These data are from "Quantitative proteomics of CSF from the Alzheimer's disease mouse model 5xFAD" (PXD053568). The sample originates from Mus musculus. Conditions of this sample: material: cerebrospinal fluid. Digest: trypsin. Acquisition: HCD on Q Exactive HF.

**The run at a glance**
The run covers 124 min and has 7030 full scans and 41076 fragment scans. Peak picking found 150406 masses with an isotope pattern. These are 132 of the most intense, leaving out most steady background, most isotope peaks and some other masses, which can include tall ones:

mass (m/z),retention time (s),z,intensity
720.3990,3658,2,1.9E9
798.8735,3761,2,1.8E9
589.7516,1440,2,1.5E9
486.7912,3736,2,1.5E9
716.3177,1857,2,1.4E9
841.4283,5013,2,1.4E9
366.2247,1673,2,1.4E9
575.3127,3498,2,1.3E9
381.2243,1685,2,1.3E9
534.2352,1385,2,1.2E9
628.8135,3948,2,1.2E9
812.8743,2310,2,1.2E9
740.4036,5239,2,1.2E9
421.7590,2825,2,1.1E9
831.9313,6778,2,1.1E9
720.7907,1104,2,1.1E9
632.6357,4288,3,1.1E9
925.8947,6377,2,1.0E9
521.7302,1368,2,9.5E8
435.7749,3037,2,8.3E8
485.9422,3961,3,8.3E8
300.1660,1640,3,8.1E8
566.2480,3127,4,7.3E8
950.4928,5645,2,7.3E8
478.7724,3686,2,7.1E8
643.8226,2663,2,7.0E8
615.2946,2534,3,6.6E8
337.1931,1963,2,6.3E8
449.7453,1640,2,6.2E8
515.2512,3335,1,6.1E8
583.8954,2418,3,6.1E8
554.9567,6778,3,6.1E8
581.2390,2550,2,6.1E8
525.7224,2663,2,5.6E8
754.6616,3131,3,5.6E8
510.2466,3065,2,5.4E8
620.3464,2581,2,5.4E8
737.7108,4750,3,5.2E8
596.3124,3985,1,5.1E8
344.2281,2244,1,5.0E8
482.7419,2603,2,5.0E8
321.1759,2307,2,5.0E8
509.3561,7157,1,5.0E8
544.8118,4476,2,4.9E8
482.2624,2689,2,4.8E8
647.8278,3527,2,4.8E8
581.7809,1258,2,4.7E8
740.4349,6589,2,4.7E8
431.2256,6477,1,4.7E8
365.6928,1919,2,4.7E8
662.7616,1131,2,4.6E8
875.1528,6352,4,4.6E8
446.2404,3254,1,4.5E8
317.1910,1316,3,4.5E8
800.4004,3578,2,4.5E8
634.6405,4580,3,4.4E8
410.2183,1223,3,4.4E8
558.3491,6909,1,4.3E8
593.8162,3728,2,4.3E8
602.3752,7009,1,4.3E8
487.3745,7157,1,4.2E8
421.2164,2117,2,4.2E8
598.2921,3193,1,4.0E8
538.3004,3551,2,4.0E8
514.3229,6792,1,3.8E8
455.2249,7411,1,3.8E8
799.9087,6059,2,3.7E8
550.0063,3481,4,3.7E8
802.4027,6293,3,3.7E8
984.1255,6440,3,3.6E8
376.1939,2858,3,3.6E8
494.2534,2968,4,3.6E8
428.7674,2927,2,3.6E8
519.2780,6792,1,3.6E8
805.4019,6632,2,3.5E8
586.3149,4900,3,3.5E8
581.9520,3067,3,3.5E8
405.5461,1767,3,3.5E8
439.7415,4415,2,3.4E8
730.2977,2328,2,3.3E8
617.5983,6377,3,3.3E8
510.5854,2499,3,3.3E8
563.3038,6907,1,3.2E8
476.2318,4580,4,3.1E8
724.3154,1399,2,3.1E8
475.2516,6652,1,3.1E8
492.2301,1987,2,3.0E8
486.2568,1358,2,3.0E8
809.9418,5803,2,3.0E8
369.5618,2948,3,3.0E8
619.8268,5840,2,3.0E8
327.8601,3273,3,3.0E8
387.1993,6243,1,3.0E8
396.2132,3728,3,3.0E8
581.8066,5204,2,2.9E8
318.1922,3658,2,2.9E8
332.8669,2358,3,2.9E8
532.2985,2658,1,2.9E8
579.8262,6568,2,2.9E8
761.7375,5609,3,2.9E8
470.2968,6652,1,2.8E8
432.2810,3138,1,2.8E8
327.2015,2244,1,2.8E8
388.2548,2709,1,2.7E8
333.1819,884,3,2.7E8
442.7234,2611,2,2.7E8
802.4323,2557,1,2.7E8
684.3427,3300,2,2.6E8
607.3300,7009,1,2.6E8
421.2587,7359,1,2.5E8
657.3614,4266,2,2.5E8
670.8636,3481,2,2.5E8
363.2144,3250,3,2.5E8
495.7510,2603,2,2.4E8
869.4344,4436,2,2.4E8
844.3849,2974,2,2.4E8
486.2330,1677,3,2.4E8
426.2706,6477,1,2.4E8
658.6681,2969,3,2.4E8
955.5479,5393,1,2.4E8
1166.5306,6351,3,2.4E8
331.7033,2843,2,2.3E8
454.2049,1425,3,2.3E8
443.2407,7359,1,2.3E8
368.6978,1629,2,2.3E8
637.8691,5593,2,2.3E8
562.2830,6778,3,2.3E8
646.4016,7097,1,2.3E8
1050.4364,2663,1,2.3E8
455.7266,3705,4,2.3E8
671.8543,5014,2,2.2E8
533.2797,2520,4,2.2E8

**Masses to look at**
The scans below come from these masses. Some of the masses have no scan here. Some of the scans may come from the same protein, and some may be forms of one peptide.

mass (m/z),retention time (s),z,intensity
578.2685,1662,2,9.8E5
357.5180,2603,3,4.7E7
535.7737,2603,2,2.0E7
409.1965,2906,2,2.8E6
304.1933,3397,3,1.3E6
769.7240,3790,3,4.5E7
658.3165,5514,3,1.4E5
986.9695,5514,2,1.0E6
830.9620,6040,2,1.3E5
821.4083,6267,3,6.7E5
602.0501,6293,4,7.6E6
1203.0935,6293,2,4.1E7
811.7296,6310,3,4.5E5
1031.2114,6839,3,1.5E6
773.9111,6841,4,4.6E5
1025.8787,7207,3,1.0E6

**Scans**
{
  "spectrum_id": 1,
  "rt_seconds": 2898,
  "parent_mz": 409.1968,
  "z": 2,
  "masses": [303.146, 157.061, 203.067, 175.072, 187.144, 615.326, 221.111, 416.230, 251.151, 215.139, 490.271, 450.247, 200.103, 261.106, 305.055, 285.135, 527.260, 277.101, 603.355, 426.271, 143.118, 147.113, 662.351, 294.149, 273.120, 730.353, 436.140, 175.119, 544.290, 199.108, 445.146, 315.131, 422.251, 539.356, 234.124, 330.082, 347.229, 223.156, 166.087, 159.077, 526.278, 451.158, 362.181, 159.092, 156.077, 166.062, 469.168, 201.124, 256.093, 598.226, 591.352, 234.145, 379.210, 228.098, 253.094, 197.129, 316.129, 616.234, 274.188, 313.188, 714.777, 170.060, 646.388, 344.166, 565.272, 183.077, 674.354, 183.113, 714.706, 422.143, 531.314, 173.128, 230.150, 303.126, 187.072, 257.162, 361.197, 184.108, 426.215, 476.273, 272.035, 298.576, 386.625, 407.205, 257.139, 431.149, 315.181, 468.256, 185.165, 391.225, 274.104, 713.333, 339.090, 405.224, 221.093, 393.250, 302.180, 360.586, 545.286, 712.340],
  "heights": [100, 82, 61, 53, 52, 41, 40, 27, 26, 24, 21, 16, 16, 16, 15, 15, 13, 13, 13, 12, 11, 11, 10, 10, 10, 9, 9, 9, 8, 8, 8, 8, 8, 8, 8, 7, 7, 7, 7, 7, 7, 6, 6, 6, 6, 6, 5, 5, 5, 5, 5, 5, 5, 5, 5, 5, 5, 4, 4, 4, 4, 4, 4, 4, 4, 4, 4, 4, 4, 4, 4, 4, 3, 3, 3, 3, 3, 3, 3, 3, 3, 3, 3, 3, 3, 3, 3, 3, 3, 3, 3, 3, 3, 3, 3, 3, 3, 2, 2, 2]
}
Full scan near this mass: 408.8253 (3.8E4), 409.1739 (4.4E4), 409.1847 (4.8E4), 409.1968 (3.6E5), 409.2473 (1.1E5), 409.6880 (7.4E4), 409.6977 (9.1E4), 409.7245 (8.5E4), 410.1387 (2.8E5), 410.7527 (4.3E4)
Explained peaks: 166.087 = y1 +F, 303.146 = y2 +H, 416.230 = y3 +I, 544.290 = y4 +Q, 615.326 = y5 +A, 730.353 = y6 +D, 203.067 = b2 +SD, 274.104 = b3 +A, 285.135 = y2-H2O, 526.278 = y4-H2O, 527.260 = y4-NH3, 712.340 = y6-H2O, 713.333 = y6-NH3, 256.093 = b3-H2O, 175.072 = a2, 313.188 = int AQI, 315.131 = int DAQ, 379.210 = int QIH, 450.247 = int AQIH
Candidate peptides:
* SDAQIHF, probability 0.99
From: a variant or close relative of Alpha-1-antitrypsin 1-3 (Serpina1c, Q00896)

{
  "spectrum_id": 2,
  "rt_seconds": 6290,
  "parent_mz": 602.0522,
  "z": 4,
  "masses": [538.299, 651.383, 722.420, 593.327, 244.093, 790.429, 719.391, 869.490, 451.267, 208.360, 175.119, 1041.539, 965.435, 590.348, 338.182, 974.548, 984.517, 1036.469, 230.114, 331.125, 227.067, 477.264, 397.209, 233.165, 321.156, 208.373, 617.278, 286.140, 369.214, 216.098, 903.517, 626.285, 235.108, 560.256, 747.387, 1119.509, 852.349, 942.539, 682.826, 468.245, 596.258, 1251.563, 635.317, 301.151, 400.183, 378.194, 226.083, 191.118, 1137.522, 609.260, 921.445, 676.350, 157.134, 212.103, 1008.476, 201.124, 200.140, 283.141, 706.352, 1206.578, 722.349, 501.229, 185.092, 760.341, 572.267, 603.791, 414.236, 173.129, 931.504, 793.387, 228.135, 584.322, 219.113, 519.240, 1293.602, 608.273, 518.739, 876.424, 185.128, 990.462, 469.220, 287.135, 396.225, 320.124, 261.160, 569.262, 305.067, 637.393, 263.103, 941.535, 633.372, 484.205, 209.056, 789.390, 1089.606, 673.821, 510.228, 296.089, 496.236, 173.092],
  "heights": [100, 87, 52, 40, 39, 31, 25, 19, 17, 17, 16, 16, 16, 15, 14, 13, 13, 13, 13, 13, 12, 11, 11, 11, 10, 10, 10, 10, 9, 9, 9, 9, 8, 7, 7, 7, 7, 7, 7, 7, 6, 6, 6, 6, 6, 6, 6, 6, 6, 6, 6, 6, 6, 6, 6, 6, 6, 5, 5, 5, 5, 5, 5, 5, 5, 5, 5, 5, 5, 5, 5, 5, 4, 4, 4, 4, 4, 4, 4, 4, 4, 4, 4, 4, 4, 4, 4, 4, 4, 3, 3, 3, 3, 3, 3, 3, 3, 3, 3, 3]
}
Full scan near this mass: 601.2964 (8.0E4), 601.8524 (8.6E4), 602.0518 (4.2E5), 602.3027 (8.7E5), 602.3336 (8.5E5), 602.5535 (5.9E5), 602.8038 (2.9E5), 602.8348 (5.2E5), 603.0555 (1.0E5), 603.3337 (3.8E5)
Explained peaks: 175.119 = y1 +R, 338.182 = y2 +Y, 451.267 = y3 +L, 538.299 = y4 +S, 651.383 = y5 +I, 722.420 = y6 +A, 869.490 = y7 +F, 984.517 = y8 +D, 1041.539 = y9 +G, 244.093 = b2 +DQ, 331.125 = b3 +S, 852.349 = b8, 965.435 = b9 +I, 1036.469 = b10 +A, 518.739 = b10 2+, 1137.522 = b11 +T, 569.262 = b11 2+, 1251.563 = b12 +N, 626.285 = b12 2+, 682.826 = b13 2+ +L, 321.156 = y2-NH3, 633.372 = y5-H2O, 676.350 = y12-H2O 2+, 226.083 = b2-H2O, 227.067 = b2-NH3, 510.228 = b10-NH3 2+, 1119.509 = b11-H2O, 560.256 = b11-H2O 2+, 617.278 = b12-H2O 2+, 673.821 = b13-H2O 2+, 760.341 = b15-NH3 2+, 216.098 = a2, 1008.476 = a10, 157.134 = int IA-CO, 173.092 = int AT, 173.129 = int IS-CO, 185.092 = int SP, 185.128 = int IA, 191.118 = int FA-CO, 200.140 = int NL-CO, 201.124 = int IS, 219.113 = int FA, 228.135 = int NL, 235.108 = int DF-CO, 263.103 = int DF, 286.140 = int LGD, 287.135 = int ATN, 320.124 = int GDF, 400.183 = int NLGD, 635.317 = int PASHEI, 519.240 = b10 2+ isotope
Candidate peptides:
* DQSPASHEIATNLGDFAISLYR, probability 0.99
From: Alpha-1-antitrypsin 1-3 (Serpina1c, Q00896) (or a close relative)

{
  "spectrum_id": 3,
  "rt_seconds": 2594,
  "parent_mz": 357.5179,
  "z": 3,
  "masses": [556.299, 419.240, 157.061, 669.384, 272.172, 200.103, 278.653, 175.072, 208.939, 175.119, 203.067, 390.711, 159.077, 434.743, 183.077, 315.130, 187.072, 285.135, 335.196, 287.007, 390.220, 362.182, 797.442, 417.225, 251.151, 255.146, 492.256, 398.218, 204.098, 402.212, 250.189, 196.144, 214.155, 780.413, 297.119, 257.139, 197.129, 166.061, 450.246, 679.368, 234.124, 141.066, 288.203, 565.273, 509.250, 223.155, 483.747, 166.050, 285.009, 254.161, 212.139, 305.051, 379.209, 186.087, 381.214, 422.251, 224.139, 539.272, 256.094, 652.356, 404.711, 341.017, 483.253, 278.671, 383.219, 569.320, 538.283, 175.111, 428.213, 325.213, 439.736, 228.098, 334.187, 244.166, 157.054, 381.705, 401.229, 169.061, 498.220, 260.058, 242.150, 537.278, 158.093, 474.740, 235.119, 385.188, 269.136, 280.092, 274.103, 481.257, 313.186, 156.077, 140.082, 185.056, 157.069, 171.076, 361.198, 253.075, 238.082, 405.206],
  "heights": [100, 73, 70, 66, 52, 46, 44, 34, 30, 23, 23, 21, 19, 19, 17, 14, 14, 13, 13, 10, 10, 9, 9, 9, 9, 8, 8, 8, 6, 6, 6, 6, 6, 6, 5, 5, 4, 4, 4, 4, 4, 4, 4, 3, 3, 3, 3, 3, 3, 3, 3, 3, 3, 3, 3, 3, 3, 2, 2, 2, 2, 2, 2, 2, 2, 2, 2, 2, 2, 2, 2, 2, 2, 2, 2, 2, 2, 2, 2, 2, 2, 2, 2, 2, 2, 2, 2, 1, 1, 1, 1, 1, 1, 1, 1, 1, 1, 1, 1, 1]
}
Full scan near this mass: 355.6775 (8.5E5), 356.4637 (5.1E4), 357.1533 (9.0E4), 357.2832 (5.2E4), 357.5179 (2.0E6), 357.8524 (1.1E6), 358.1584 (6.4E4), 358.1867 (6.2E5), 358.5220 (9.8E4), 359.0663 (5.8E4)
Relative to scan 1, the neutral mass is about 253.15 Da heavier. Recurring here: scan 1's b2 and b3. Shifted by that mass: that scan's y1 to 419.240 (y3 here), y2 to 556.299 (y4 here), y3 to 669.384 (y5 here), y4 to 797.442 (y6 here).
Explained peaks: 175.119 = y1 +R, 272.172 = y2 +P, 419.240 = y3 +F, 556.299 = y4 +H, 278.653 = y4 2+, 669.384 = y5 +I, 335.196 = y5 2+, 797.442 = y6 +Q, 434.743 = y7 2+ +A, 492.256 = y8 2+ +D, 203.067 = b2 +SD, 274.103 = b3 +A, 158.093 = y1-NH3, 254.161 = y2-H2O, 255.146 = y2-NH3, 401.229 = y3-H2O, 402.212 = y3-NH3, 539.272 = y4-NH3, 652.356 = y5-NH3, 780.413 = y6-NH3, 390.711 = y6-NH3 2+, 483.253 = y8-H2O 2+, 483.747 = y8-NH3 2+, 185.056 = b2-H2O, 256.094 = b3-H2O, 498.220 = b5-NH3, 175.072 = a2, 159.077 = int DA-CO, 187.072 = int DA, 200.103 = int AQ, 214.155 = int QI-CO, 223.155 = int IH-CO, 242.150 = int QI, 251.151 = int IH, 257.139 = int HF-CO, 285.135 = int HF, 313.186 = int AQI, 315.130 = int DAQ, 379.209 = int QIH, 398.218 = int IHF, 428.213 = int DAQI, 450.246 = int AQIH
Candidate peptides:
* SDAQIHFPR, probability 0.99
From: a variant or close relative of Alpha-1-antitrypsin 1-3 (Serpina1c, Q00896)

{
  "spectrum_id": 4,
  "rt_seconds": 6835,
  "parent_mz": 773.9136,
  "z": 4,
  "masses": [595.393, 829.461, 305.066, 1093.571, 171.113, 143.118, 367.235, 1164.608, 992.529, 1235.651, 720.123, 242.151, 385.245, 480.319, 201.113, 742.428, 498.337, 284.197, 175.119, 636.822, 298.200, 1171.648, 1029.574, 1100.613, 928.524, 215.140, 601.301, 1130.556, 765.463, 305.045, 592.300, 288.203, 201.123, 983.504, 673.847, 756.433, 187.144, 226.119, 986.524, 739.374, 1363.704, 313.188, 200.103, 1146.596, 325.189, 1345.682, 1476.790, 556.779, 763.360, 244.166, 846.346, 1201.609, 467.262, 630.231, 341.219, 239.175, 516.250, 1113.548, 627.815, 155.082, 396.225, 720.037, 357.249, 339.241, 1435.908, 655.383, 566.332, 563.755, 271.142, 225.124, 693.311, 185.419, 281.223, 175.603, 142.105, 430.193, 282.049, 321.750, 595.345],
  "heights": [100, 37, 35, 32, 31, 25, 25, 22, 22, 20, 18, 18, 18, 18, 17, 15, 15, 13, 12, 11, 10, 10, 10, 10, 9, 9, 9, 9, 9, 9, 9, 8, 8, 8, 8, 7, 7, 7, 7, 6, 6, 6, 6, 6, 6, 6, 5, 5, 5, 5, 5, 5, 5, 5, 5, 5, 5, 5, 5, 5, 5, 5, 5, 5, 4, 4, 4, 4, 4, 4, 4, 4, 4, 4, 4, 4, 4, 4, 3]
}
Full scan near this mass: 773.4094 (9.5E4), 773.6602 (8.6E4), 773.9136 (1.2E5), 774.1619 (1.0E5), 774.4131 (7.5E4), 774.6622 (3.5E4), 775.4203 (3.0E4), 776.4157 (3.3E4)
Explained peaks: 175.119 = y1 +R, 288.203 = y2 +L, 595.393 = y5 +PPI, 298.200 = y5 2+, 742.428 = y6 +M[+15.9949], 829.461 = y7 +S, 992.529 = y8 +Y, 1093.571 = y9 +T, 1164.608 = y10 +A, 1235.651 = y11 +A, 1363.704 = y12 +Q, 1476.790 = y13 +L, 171.113 = b2 +AV, 284.197 = b3 +L, 385.245 = b4 +T, 1130.556 = b11, 765.463 = y7-CH4SO, 928.524 = y8-CH4SO, 1029.574 = y9-CH4SO, 1100.613 = y10-CH4SO, 1146.596 = y10-H2O, 1171.648 = y11-CH4SO, 673.847 = y12-NH3 2+, 367.235 = b4-H2O, 480.319 = b5-H2O, 595.345 = b6-H2O, 983.504 = b10-H2O, 143.118 = a2, 357.249 = a4, 187.144 = int LT-CO, 200.103 = int QA, 201.123 = int TV, 215.140 = int LT, 242.151 = int LQ, 271.142 = int QAA, 313.188 = int LQA, 341.219 = int VLQ
Candidate peptides:
* AVLTIDETGTEAAAATVLQAATYSM[+15.9949]PPILR with an M+2 precursor, probability 0.99
From: a variant or close relative of Alpha-1-antitrypsin 1-3 (Serpina1c, Q00896)

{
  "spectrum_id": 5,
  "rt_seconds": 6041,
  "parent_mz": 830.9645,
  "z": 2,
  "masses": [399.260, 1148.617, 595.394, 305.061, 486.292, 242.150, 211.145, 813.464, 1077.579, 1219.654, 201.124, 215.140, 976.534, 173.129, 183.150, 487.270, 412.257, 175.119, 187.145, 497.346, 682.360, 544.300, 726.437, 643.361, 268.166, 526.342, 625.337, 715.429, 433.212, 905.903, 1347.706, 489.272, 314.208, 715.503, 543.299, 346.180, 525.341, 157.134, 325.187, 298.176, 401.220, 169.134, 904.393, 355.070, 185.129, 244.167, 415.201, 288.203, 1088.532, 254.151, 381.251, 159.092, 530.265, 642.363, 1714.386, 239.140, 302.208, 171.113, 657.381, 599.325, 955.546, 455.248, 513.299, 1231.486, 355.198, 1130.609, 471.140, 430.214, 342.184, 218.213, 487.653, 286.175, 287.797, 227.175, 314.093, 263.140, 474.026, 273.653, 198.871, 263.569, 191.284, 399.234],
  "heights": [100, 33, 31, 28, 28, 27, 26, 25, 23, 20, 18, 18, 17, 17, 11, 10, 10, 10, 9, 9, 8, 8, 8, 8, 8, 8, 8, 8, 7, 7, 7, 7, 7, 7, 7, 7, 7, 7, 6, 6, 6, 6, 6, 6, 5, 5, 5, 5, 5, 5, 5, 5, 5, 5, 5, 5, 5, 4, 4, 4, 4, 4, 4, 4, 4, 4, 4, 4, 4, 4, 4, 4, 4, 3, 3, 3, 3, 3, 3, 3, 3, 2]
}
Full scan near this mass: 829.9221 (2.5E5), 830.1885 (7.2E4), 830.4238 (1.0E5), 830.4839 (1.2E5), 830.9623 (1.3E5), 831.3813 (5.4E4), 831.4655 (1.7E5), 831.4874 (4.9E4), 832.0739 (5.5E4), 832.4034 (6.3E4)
Explained peaks: 175.119 = y1 +R, 288.203 = y2 +L, 595.394 = y5 +PPI, 726.437 = y6 +M, 813.464 = y7 +S, 976.534 = y8 +Y, 1077.579 = y9 +T, 1148.617 = y10 +A, 1219.654 = y11 +A, 1347.706 = y12 +Q, 201.124 = b2 +TV, 314.208 = b3 +L, 513.299 = b5 +QA, 1130.609 = y10-H2O, 173.129 = a2, 412.257 = int VLQA
Candidate peptides:
* TVLQAATYSMPPILR, probability 0.99
From: a variant or close relative of Alpha-1-antitrypsin 1-3 (Serpina1c, Q00896)

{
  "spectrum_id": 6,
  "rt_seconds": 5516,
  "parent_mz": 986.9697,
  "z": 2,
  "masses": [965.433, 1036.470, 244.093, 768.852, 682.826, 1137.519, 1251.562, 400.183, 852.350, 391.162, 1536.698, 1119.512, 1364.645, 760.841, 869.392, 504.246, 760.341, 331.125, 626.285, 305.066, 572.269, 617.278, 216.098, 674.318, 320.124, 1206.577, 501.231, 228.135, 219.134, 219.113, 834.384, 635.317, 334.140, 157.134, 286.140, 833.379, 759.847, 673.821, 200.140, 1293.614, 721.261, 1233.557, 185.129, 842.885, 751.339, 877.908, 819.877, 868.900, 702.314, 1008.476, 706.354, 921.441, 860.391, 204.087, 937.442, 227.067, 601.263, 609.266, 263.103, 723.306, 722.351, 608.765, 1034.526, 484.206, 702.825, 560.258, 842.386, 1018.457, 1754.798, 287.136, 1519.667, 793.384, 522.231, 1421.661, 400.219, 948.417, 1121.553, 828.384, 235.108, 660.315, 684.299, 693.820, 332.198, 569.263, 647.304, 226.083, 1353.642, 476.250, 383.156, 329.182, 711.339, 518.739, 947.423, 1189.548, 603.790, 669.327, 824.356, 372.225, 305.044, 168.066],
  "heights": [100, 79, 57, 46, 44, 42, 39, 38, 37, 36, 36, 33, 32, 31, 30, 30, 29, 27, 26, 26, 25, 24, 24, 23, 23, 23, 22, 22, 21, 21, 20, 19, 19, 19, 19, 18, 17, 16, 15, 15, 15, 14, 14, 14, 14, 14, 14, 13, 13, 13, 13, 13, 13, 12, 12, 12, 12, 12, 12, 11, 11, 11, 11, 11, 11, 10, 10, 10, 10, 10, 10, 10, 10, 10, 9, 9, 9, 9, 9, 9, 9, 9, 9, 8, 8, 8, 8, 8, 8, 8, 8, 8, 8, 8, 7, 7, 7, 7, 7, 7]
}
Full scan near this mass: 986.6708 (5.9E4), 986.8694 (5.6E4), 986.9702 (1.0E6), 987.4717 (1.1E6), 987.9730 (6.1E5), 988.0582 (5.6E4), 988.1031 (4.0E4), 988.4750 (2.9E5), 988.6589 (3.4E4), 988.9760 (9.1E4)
Compared with scan 2, this peptide measures about 432.25 Da lighter. The peaks in common include that scan's b9, b10, b10 2+, b11, b11 2+, b12, b12 2+ and b13 2+. Moved by the same mass: that scan's y5 to 219.134 (y2 here).
Explained peaks: 219.134 = y2 +IS, 244.093 = b2 +DQ, 331.125 = b3 +S, 723.306 = b7, 852.350 = b8 +E, 965.433 = b9 +I, 1036.470 = b10 +A, 518.739 = b10 2+, 1137.519 = b11 +T, 569.263 = b11 2+, 1251.562 = b12 +N, 626.285 = b12 2+, 1364.645 = b13 +L, 682.826 = b13 2+, 1421.661 = b14 +G, 711.339 = b14 2+, 1536.698 = b15 +D, 768.852 = b15 2+, 842.386 = b16 2+ +F, 1754.798 = b17 +A, 877.908 = b17 2+, 226.083 = b2-H2O, 227.067 = b2-NH3, 947.423 = b9-H2O, 1018.457 = b10-H2O, 1119.512 = b11-H2O, 560.258 = b11-H2O 2+, 1233.557 = b12-H2O, 617.278 = b12-H2O 2+, 673.821 = b13-H2O 2+, 674.318 = b13-NH3 2+, 702.825 = b14-NH3 2+, 1519.667 = b15-NH3, 759.847 = b15-H2O 2+, 760.341 = b15-NH3 2+, 833.379 = b16-H2O 2+, 868.900 = b17-H2O 2+, 869.392 = b17-NH3 2+, 216.098 = a2, 824.356 = a8, 937.442 = a9, 1008.476 = a10, 157.134 = int IA-CO, 185.129 = int IA, 200.140 = int NL-CO, 219.113 = int FA, 228.135 = int NL, 235.108 = int DF-CO, 263.103 = int DF, 286.140 = int LGD, 287.136 = int ATN, 320.124 = int GDF, 329.182 = int TNL, 332.198 = int FAI, 334.140 = int DFA, 391.162 = int GDFA, 400.183 = int NLGD, 400.219 = int IATN, 522.231 = int PASHE, 635.317 = int PASHEI, 760.841 = b15-NH3 2+ isotope, 842.885 = b16 2+ isotope
Candidate peptides:
* DQSPASHEIATNLGDFAIS, probability 0.99
From: Alpha-1-antitrypsin 1-3 (Serpina1c, Q00896) (or a close relative)

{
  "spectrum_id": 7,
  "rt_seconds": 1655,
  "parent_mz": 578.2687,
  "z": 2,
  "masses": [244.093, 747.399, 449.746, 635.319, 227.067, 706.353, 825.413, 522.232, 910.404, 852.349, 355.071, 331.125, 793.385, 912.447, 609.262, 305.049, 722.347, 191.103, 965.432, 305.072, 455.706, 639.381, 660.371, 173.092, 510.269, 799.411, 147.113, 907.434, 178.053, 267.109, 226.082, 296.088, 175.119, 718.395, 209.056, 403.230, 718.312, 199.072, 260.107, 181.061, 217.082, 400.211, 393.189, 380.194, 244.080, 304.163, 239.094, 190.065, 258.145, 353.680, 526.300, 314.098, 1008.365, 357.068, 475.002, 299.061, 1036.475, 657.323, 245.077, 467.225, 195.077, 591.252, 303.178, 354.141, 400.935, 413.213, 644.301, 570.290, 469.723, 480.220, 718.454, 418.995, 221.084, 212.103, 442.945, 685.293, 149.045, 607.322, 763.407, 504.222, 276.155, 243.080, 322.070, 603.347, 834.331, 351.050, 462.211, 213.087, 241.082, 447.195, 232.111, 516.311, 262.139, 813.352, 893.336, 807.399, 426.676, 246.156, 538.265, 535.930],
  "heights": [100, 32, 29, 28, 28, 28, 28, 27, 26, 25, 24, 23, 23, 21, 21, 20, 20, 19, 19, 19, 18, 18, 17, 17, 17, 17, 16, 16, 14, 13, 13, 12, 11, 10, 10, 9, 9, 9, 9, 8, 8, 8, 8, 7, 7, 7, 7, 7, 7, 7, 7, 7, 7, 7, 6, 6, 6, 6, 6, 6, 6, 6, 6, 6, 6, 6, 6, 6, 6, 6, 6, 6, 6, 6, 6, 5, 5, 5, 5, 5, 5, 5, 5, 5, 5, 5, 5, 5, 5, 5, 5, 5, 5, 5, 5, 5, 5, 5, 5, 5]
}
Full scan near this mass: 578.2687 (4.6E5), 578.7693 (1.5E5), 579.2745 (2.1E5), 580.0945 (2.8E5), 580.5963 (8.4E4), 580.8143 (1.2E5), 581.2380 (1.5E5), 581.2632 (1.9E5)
Relative to scan 6, this peptide measures about 817.40 Da lighter. Shared peaks include scan 6's b2, b3, b8, b9 and b10.
Explained peaks: 191.103 = y2 +AT, 570.290 = y5 +HEI, 657.323 = y6 +S, 825.413 = y8 +PA, 413.213 = y8 2+, 912.447 = y9 +S, 244.093 = b2 +DQ, 331.125 = b3 +S, 852.349 = b8, 426.676 = b8 2+, 965.432 = b9 +I, 1036.475 = b10 +A, 173.092 = y2-H2O, 807.399 = y8-H2O, 226.082 = b2-H2O, 227.067 = b2-NH3, 314.098 = b3-NH3, 834.331 = b8-H2O, 354.141 = int SHE, 380.194 = int HEI, 393.189 = int PASH, 467.225 = int SHEI, 522.232 = int PASHE, 635.319 = int PASHEI
Candidate peptides:
* DQSPASHEIAT, probability 0.99
From: Alpha-1-antitrypsin 1-3 (Serpina1c, Q00896) (or a close relative)

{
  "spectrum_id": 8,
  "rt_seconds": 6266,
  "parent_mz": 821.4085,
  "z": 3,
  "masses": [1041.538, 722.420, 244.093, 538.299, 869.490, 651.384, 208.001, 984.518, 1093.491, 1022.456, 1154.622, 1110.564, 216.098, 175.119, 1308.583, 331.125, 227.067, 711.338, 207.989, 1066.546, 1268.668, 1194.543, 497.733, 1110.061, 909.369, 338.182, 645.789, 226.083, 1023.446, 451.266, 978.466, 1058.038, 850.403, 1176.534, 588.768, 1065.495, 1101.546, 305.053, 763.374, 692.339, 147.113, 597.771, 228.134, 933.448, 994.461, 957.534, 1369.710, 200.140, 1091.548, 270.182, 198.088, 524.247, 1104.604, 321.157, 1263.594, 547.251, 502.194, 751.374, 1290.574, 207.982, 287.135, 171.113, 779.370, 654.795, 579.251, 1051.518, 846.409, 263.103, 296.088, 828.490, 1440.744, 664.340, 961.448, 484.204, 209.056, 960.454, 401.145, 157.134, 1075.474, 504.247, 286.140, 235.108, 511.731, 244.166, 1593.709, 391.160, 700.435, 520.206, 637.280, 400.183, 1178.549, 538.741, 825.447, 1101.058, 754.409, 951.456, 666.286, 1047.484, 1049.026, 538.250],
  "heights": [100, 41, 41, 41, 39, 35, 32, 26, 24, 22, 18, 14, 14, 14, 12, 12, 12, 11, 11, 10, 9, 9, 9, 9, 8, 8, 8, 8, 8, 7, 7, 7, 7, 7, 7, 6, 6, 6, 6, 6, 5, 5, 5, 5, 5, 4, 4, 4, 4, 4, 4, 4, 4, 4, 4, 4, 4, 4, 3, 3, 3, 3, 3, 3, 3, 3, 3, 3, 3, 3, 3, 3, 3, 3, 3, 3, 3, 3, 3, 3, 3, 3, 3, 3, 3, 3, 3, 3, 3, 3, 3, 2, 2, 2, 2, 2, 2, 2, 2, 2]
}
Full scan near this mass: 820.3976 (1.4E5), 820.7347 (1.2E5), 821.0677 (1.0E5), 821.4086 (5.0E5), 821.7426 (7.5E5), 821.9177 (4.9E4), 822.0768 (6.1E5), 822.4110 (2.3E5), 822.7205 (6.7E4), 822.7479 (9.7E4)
Compared with scan 2, this peptide measures about 57.02 Da heavier. The peaks in common include scan 2's y2, y3, y4, y5, y6, y7, y8 and y9. Moved by the same mass, divided by the ion's charge: scan 2's b8 to 909.369, b9 to 1022.456, b10 to 1093.491, b10 2+ to 547.251, b11 to 1194.543.
Explained peaks: 175.119 = y1 +R, 338.182 = y2 +Y, 451.266 = y3 +L, 538.299 = y4 +S, 651.384 = y5 +I, 722.420 = y6 +A, 869.490 = y7 +F, 984.518 = y8 +D, 1041.538 = y9 +G, 1154.622 = y10 +L, 1268.668 = y11 +N, 1369.710 = y12 +T, 1440.744 = y13 +A, 1066.546 = y19 2+, 1110.061 = y20 2+ +S, 244.093 = b2 +DQ, 331.125 = b3 +S, 909.369 = b8, 1022.456 = b9 +I, 511.731 = b9 2+, 1093.491 = b10 +A, 547.251 = b10 2+, 1194.543 = b11 +T, 597.771 = b11 2+, 1308.583 = b12 +N, 654.795 = b12 2+, 711.338 = b13 2+ +L, 1593.709 = b15 +GD, 321.157 = y2-NH3, 1058.038 = y19-NH3 2+, 1101.058 = y20-H2O 2+, 1101.546 = y20-NH3 2+, 226.083 = b2-H2O, 227.067 = b2-NH3, 1075.474 = b10-H2O, 538.250 = b10-H2O 2+, 538.741 = b10-NH3 2+, 1176.534 = b11-H2O, 588.768 = b11-H2O 2+, 1290.574 = b12-H2O, 645.789 = b12-H2O 2+, 216.098 = a2, 994.461 = a9, 1065.495 = a10, 171.113 = int LG, 200.140 = int NL-CO, 228.134 = int NL, 235.108 = int DF-CO, 263.103 = int DF, 286.140 = int LGD, 287.135 = int ATN, 391.160 = int GDFA, 400.183 = int NLGD, 524.247 = int SH[+57.0215]EI, 579.251 = int PASH[+57.0215]E, 692.339 = int PASH[+57.0215]EI, 1110.564 = y20 2+ isotope
Candidate peptides:
* DQSPASH[+57.0215]EIATNLGDFAISLYR, probability 0.60
* DQSPASHE[+57.0215]IATNLGDFAISLYR, probability 0.10
* other, probability 0.30
From: Alpha-1-antitrypsin 1-3 (Serpina1c, Q00896) (or a close relative), if the peptide is right

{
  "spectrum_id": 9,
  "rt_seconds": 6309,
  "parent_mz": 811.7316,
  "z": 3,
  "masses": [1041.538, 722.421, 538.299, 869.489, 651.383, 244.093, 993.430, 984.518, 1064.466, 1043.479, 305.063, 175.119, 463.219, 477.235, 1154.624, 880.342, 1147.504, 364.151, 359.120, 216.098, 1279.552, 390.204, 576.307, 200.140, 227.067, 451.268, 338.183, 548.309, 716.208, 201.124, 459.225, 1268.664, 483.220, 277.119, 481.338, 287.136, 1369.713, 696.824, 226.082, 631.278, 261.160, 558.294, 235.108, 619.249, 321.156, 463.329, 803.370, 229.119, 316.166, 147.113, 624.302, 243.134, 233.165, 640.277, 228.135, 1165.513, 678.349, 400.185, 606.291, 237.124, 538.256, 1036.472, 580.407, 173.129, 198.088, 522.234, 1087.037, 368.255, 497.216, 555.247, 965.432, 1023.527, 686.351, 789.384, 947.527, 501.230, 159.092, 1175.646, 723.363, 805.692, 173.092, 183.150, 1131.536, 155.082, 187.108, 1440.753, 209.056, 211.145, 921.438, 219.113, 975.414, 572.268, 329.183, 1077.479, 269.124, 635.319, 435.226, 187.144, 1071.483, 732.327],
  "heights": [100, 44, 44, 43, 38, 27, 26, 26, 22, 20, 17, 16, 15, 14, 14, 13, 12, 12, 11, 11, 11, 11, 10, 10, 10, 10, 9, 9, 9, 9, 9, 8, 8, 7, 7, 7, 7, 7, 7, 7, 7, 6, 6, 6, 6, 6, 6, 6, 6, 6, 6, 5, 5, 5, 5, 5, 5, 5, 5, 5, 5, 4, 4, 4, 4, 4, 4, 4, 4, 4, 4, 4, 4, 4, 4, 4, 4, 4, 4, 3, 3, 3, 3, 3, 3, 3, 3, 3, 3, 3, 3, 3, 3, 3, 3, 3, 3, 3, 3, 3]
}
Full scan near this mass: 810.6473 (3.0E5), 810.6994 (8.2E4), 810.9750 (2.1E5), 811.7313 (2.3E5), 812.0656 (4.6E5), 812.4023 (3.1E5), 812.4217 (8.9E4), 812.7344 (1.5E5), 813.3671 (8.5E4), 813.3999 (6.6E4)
Relative to scan 2, this peptide measures about 27.99 Da heavier. Shared peaks include scan 2's y2, y3, y4, y5, y6, y7, y8 and y9. Shifted by that mass: scan 2's b3 to 359.120, b8 to 880.342, b9 to 993.430, b10 to 1064.466, b11 to 1165.513.
Explained peaks: 175.119 = y1 +R, 338.183 = y2 +Y, 451.268 = y3 +L, 538.299 = y4 +S, 651.383 = y5 +I, 722.421 = y6 +A, 869.489 = y7 +F, 984.518 = y8 +D, 1041.538 = y9 +G, 1154.624 = y10 +L, 1268.664 = y11 +N, 1369.713 = y12 +T, 1440.753 = y13 +A, 244.093 = b2 +DQ, 359.120 = b3 +S[+27.9949], 880.342 = b8, 993.430 = b9 +I, 497.216 = b9 2+, 1064.466 = b10 +A, 1165.513 = b11 +T, 1279.552 = b12 +N, 640.277 = b12 2+, 696.824 = b13 2+ +L, 321.156 = y2-NH3, 1023.527 = y9-H2O, 1087.037 = y20-NH3 2+, 226.082 = b2-H2O, 227.067 = b2-NH3, 975.414 = b9-H2O, 1147.504 = b11-H2O, 631.278 = b12-H2O 2+, 216.098 = a2, 965.432 = a9, 1036.472 = a10, 155.082 = int AT-H2O, 173.092 = int AT, 173.129 = int IS-CO, 200.140 = int NL-CO, 201.124 = int IS, 219.113 = int FA, 228.135 = int NL, 243.134 = int EI, 269.124 = int ATN-H2O, 287.136 = int ATN, 329.183 = int TNL, 400.185 = int NLGD, 522.234 = int PASHE, 635.319 = int PASHEI
Candidate peptides:
* DQS[+27.9949]PASHEIATNLGDFAISLYR, probability 0.85
* other, probability 0.15
From: Alpha-1-antitrypsin 1-3 (Serpina1c, Q00896) (or a close relative)

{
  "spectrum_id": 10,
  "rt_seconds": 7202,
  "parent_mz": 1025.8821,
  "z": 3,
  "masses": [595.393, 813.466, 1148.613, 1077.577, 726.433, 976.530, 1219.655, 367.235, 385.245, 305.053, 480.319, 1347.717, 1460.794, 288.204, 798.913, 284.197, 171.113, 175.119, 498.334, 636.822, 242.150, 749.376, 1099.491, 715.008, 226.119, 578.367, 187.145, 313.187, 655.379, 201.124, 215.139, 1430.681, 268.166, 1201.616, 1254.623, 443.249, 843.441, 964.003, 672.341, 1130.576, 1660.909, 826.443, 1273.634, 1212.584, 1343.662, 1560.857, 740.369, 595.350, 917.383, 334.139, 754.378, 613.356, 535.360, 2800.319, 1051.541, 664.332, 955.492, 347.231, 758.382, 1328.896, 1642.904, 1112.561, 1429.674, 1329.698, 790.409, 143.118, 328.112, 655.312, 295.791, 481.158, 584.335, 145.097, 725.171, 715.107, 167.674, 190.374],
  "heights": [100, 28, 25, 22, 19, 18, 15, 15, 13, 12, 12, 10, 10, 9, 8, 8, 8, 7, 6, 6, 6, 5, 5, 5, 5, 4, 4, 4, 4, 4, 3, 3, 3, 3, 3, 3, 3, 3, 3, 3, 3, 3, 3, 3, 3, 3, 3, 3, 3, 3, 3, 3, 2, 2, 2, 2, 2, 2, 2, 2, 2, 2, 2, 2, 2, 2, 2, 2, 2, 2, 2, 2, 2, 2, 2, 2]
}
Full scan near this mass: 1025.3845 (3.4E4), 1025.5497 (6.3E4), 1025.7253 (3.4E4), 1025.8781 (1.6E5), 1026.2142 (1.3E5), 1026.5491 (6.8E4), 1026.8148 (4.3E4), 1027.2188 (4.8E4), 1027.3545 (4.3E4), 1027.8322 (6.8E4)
Explained peaks: 175.119 = y1 +R, 288.204 = y2 +L, 595.393 = y5 +PPI, 726.433 = y6 +M, 813.466 = y7 +S, 976.530 = y8 +Y, 1077.577 = y9 +T, 1148.613 = y10 +A, 1219.655 = y11 +A, 1347.717 = y12 +Q, 1460.794 = y13 +L, 1660.909 = y15 +TV, 171.113 = b2 +AV, 284.197 = b3 +L, 385.245 = b4 +T, 498.334 = b5 +I, 613.356 = b6 +D, 843.441 = b8 +ET, 1343.662 = b14, 578.367 = y5-NH3, 1329.698 = y12-H2O, 1642.904 = y15-H2O, 367.235 = b4-H2O, 480.319 = b5-H2O, 595.350 = b6-H2O, 1254.623 = b13-H2O, 143.118 = a2, 187.145 = int LT-CO, 201.124 = int TV, 215.139 = int LT, 242.150 = int LQ, 313.187 = int LQA, 443.249 = int LTID
Candidate peptides:
* AVLTIDETGTEAAAATVLQAATYSMPPILR with an M+1 precursor, probability 0.99
From: a variant or close relative of Alpha-1-antitrypsin 1-3 (Serpina1c, Q00896)

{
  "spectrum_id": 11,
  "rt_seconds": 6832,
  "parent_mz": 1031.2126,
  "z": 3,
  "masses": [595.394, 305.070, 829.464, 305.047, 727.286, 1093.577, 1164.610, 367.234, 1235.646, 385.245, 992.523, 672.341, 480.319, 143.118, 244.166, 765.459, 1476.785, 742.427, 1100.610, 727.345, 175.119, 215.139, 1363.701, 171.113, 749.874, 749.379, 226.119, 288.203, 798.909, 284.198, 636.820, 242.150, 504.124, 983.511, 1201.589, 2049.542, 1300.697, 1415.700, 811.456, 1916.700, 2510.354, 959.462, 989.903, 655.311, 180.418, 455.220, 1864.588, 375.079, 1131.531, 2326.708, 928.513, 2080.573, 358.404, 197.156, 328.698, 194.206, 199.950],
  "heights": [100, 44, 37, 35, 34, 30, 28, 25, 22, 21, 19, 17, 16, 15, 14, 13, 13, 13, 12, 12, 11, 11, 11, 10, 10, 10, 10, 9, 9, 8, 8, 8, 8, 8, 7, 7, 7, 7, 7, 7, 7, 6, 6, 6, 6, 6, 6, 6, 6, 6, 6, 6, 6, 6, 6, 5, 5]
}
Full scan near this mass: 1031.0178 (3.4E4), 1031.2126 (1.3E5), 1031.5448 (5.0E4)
Explained peaks: 175.119 = y1 +R, 288.203 = y2 +L, 595.394 = y5 +PPI, 742.427 = y6 +M[+15.9949], 829.464 = y7 +S, 992.523 = y8 +Y, 1093.577 = y9 +T, 1164.610 = y10 +A, 1235.646 = y11 +A, 1363.701 = y12 +Q, 1476.785 = y13 +L, 171.113 = b2 +AV, 284.198 = b3 +L, 385.245 = b4 +T, 1201.589 = b12, 765.459 = y7-CH4SO, 811.456 = y7-H2O, 1100.610 = y10-CH4SO, 367.234 = b4-H2O, 480.319 = b5-H2O, 983.511 = b10-H2O, 143.118 = a2, 215.139 = int LT, 242.150 = int LQ
Candidate peptides:
* AVLTIDETGTEAAAATVLQAATYSM[+15.9949]PPILR with an M+1 precursor, probability 0.99
From: a variant or close relative of Alpha-1-antitrypsin 1-3 (Serpina1c, Q00896)

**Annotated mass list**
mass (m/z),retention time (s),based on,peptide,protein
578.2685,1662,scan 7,DQSPASHEIAT,Serpina1c (or a close relative)
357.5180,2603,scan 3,SDAQIHFPR,a variant or close relative of Serpina1c
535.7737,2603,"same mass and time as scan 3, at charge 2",SDAQIHFPR,a variant or close relative of Serpina1c
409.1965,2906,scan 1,SDAQIHF,a variant or close relative of Serpina1c
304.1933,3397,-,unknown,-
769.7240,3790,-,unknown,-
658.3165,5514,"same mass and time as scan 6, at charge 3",DQSPASHEIATNLGDFAIS,Serpina1c (or a close relative)
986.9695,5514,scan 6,DQSPASHEIATNLGDFAIS,Serpina1c (or a close relative)
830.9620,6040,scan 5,TVLQAATYSMPPILR,a variant or close relative of Serpina1c
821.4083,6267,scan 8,DQSPASH[+57.0215]EIATNLGDFAISLYR (uncertain),"Serpina1c (or a close relative), if the peptide is right"
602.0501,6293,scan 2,DQSPASHEIATNLGDFAISLYR,Serpina1c (or a close relative)
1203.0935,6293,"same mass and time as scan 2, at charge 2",DQSPASHEIATNLGDFAISLYR,Serpina1c (or a close relative)
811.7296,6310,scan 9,DQS[+27.9949]PASHEIATNLGDFAISLYR,Serpina1c (or a close relative)
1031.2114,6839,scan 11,AVLTIDETGTEAAAATVLQAATYSM[+15.9949]PPILR with an M+1 precursor,a variant or close relative of Serpina1c
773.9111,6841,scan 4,AVLTIDETGTEAAAATVLQAATYSM[+15.9949]PPILR with an M+2 precursor,a variant or close relative of Serpina1c
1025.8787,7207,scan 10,AVLTIDETGTEAAAATVLQAATYSMPPILR with an M+1 precursor,a variant or close relative of Serpina1c

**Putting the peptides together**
- Scans 1, 2, 3, 4, 5, 6, 7, 9, 10 and 11: 7 peptides of Alpha-1-antitrypsin 1-3 (Serpina1c, Q00896) or of its close relatives. Scan 8 may belong here too.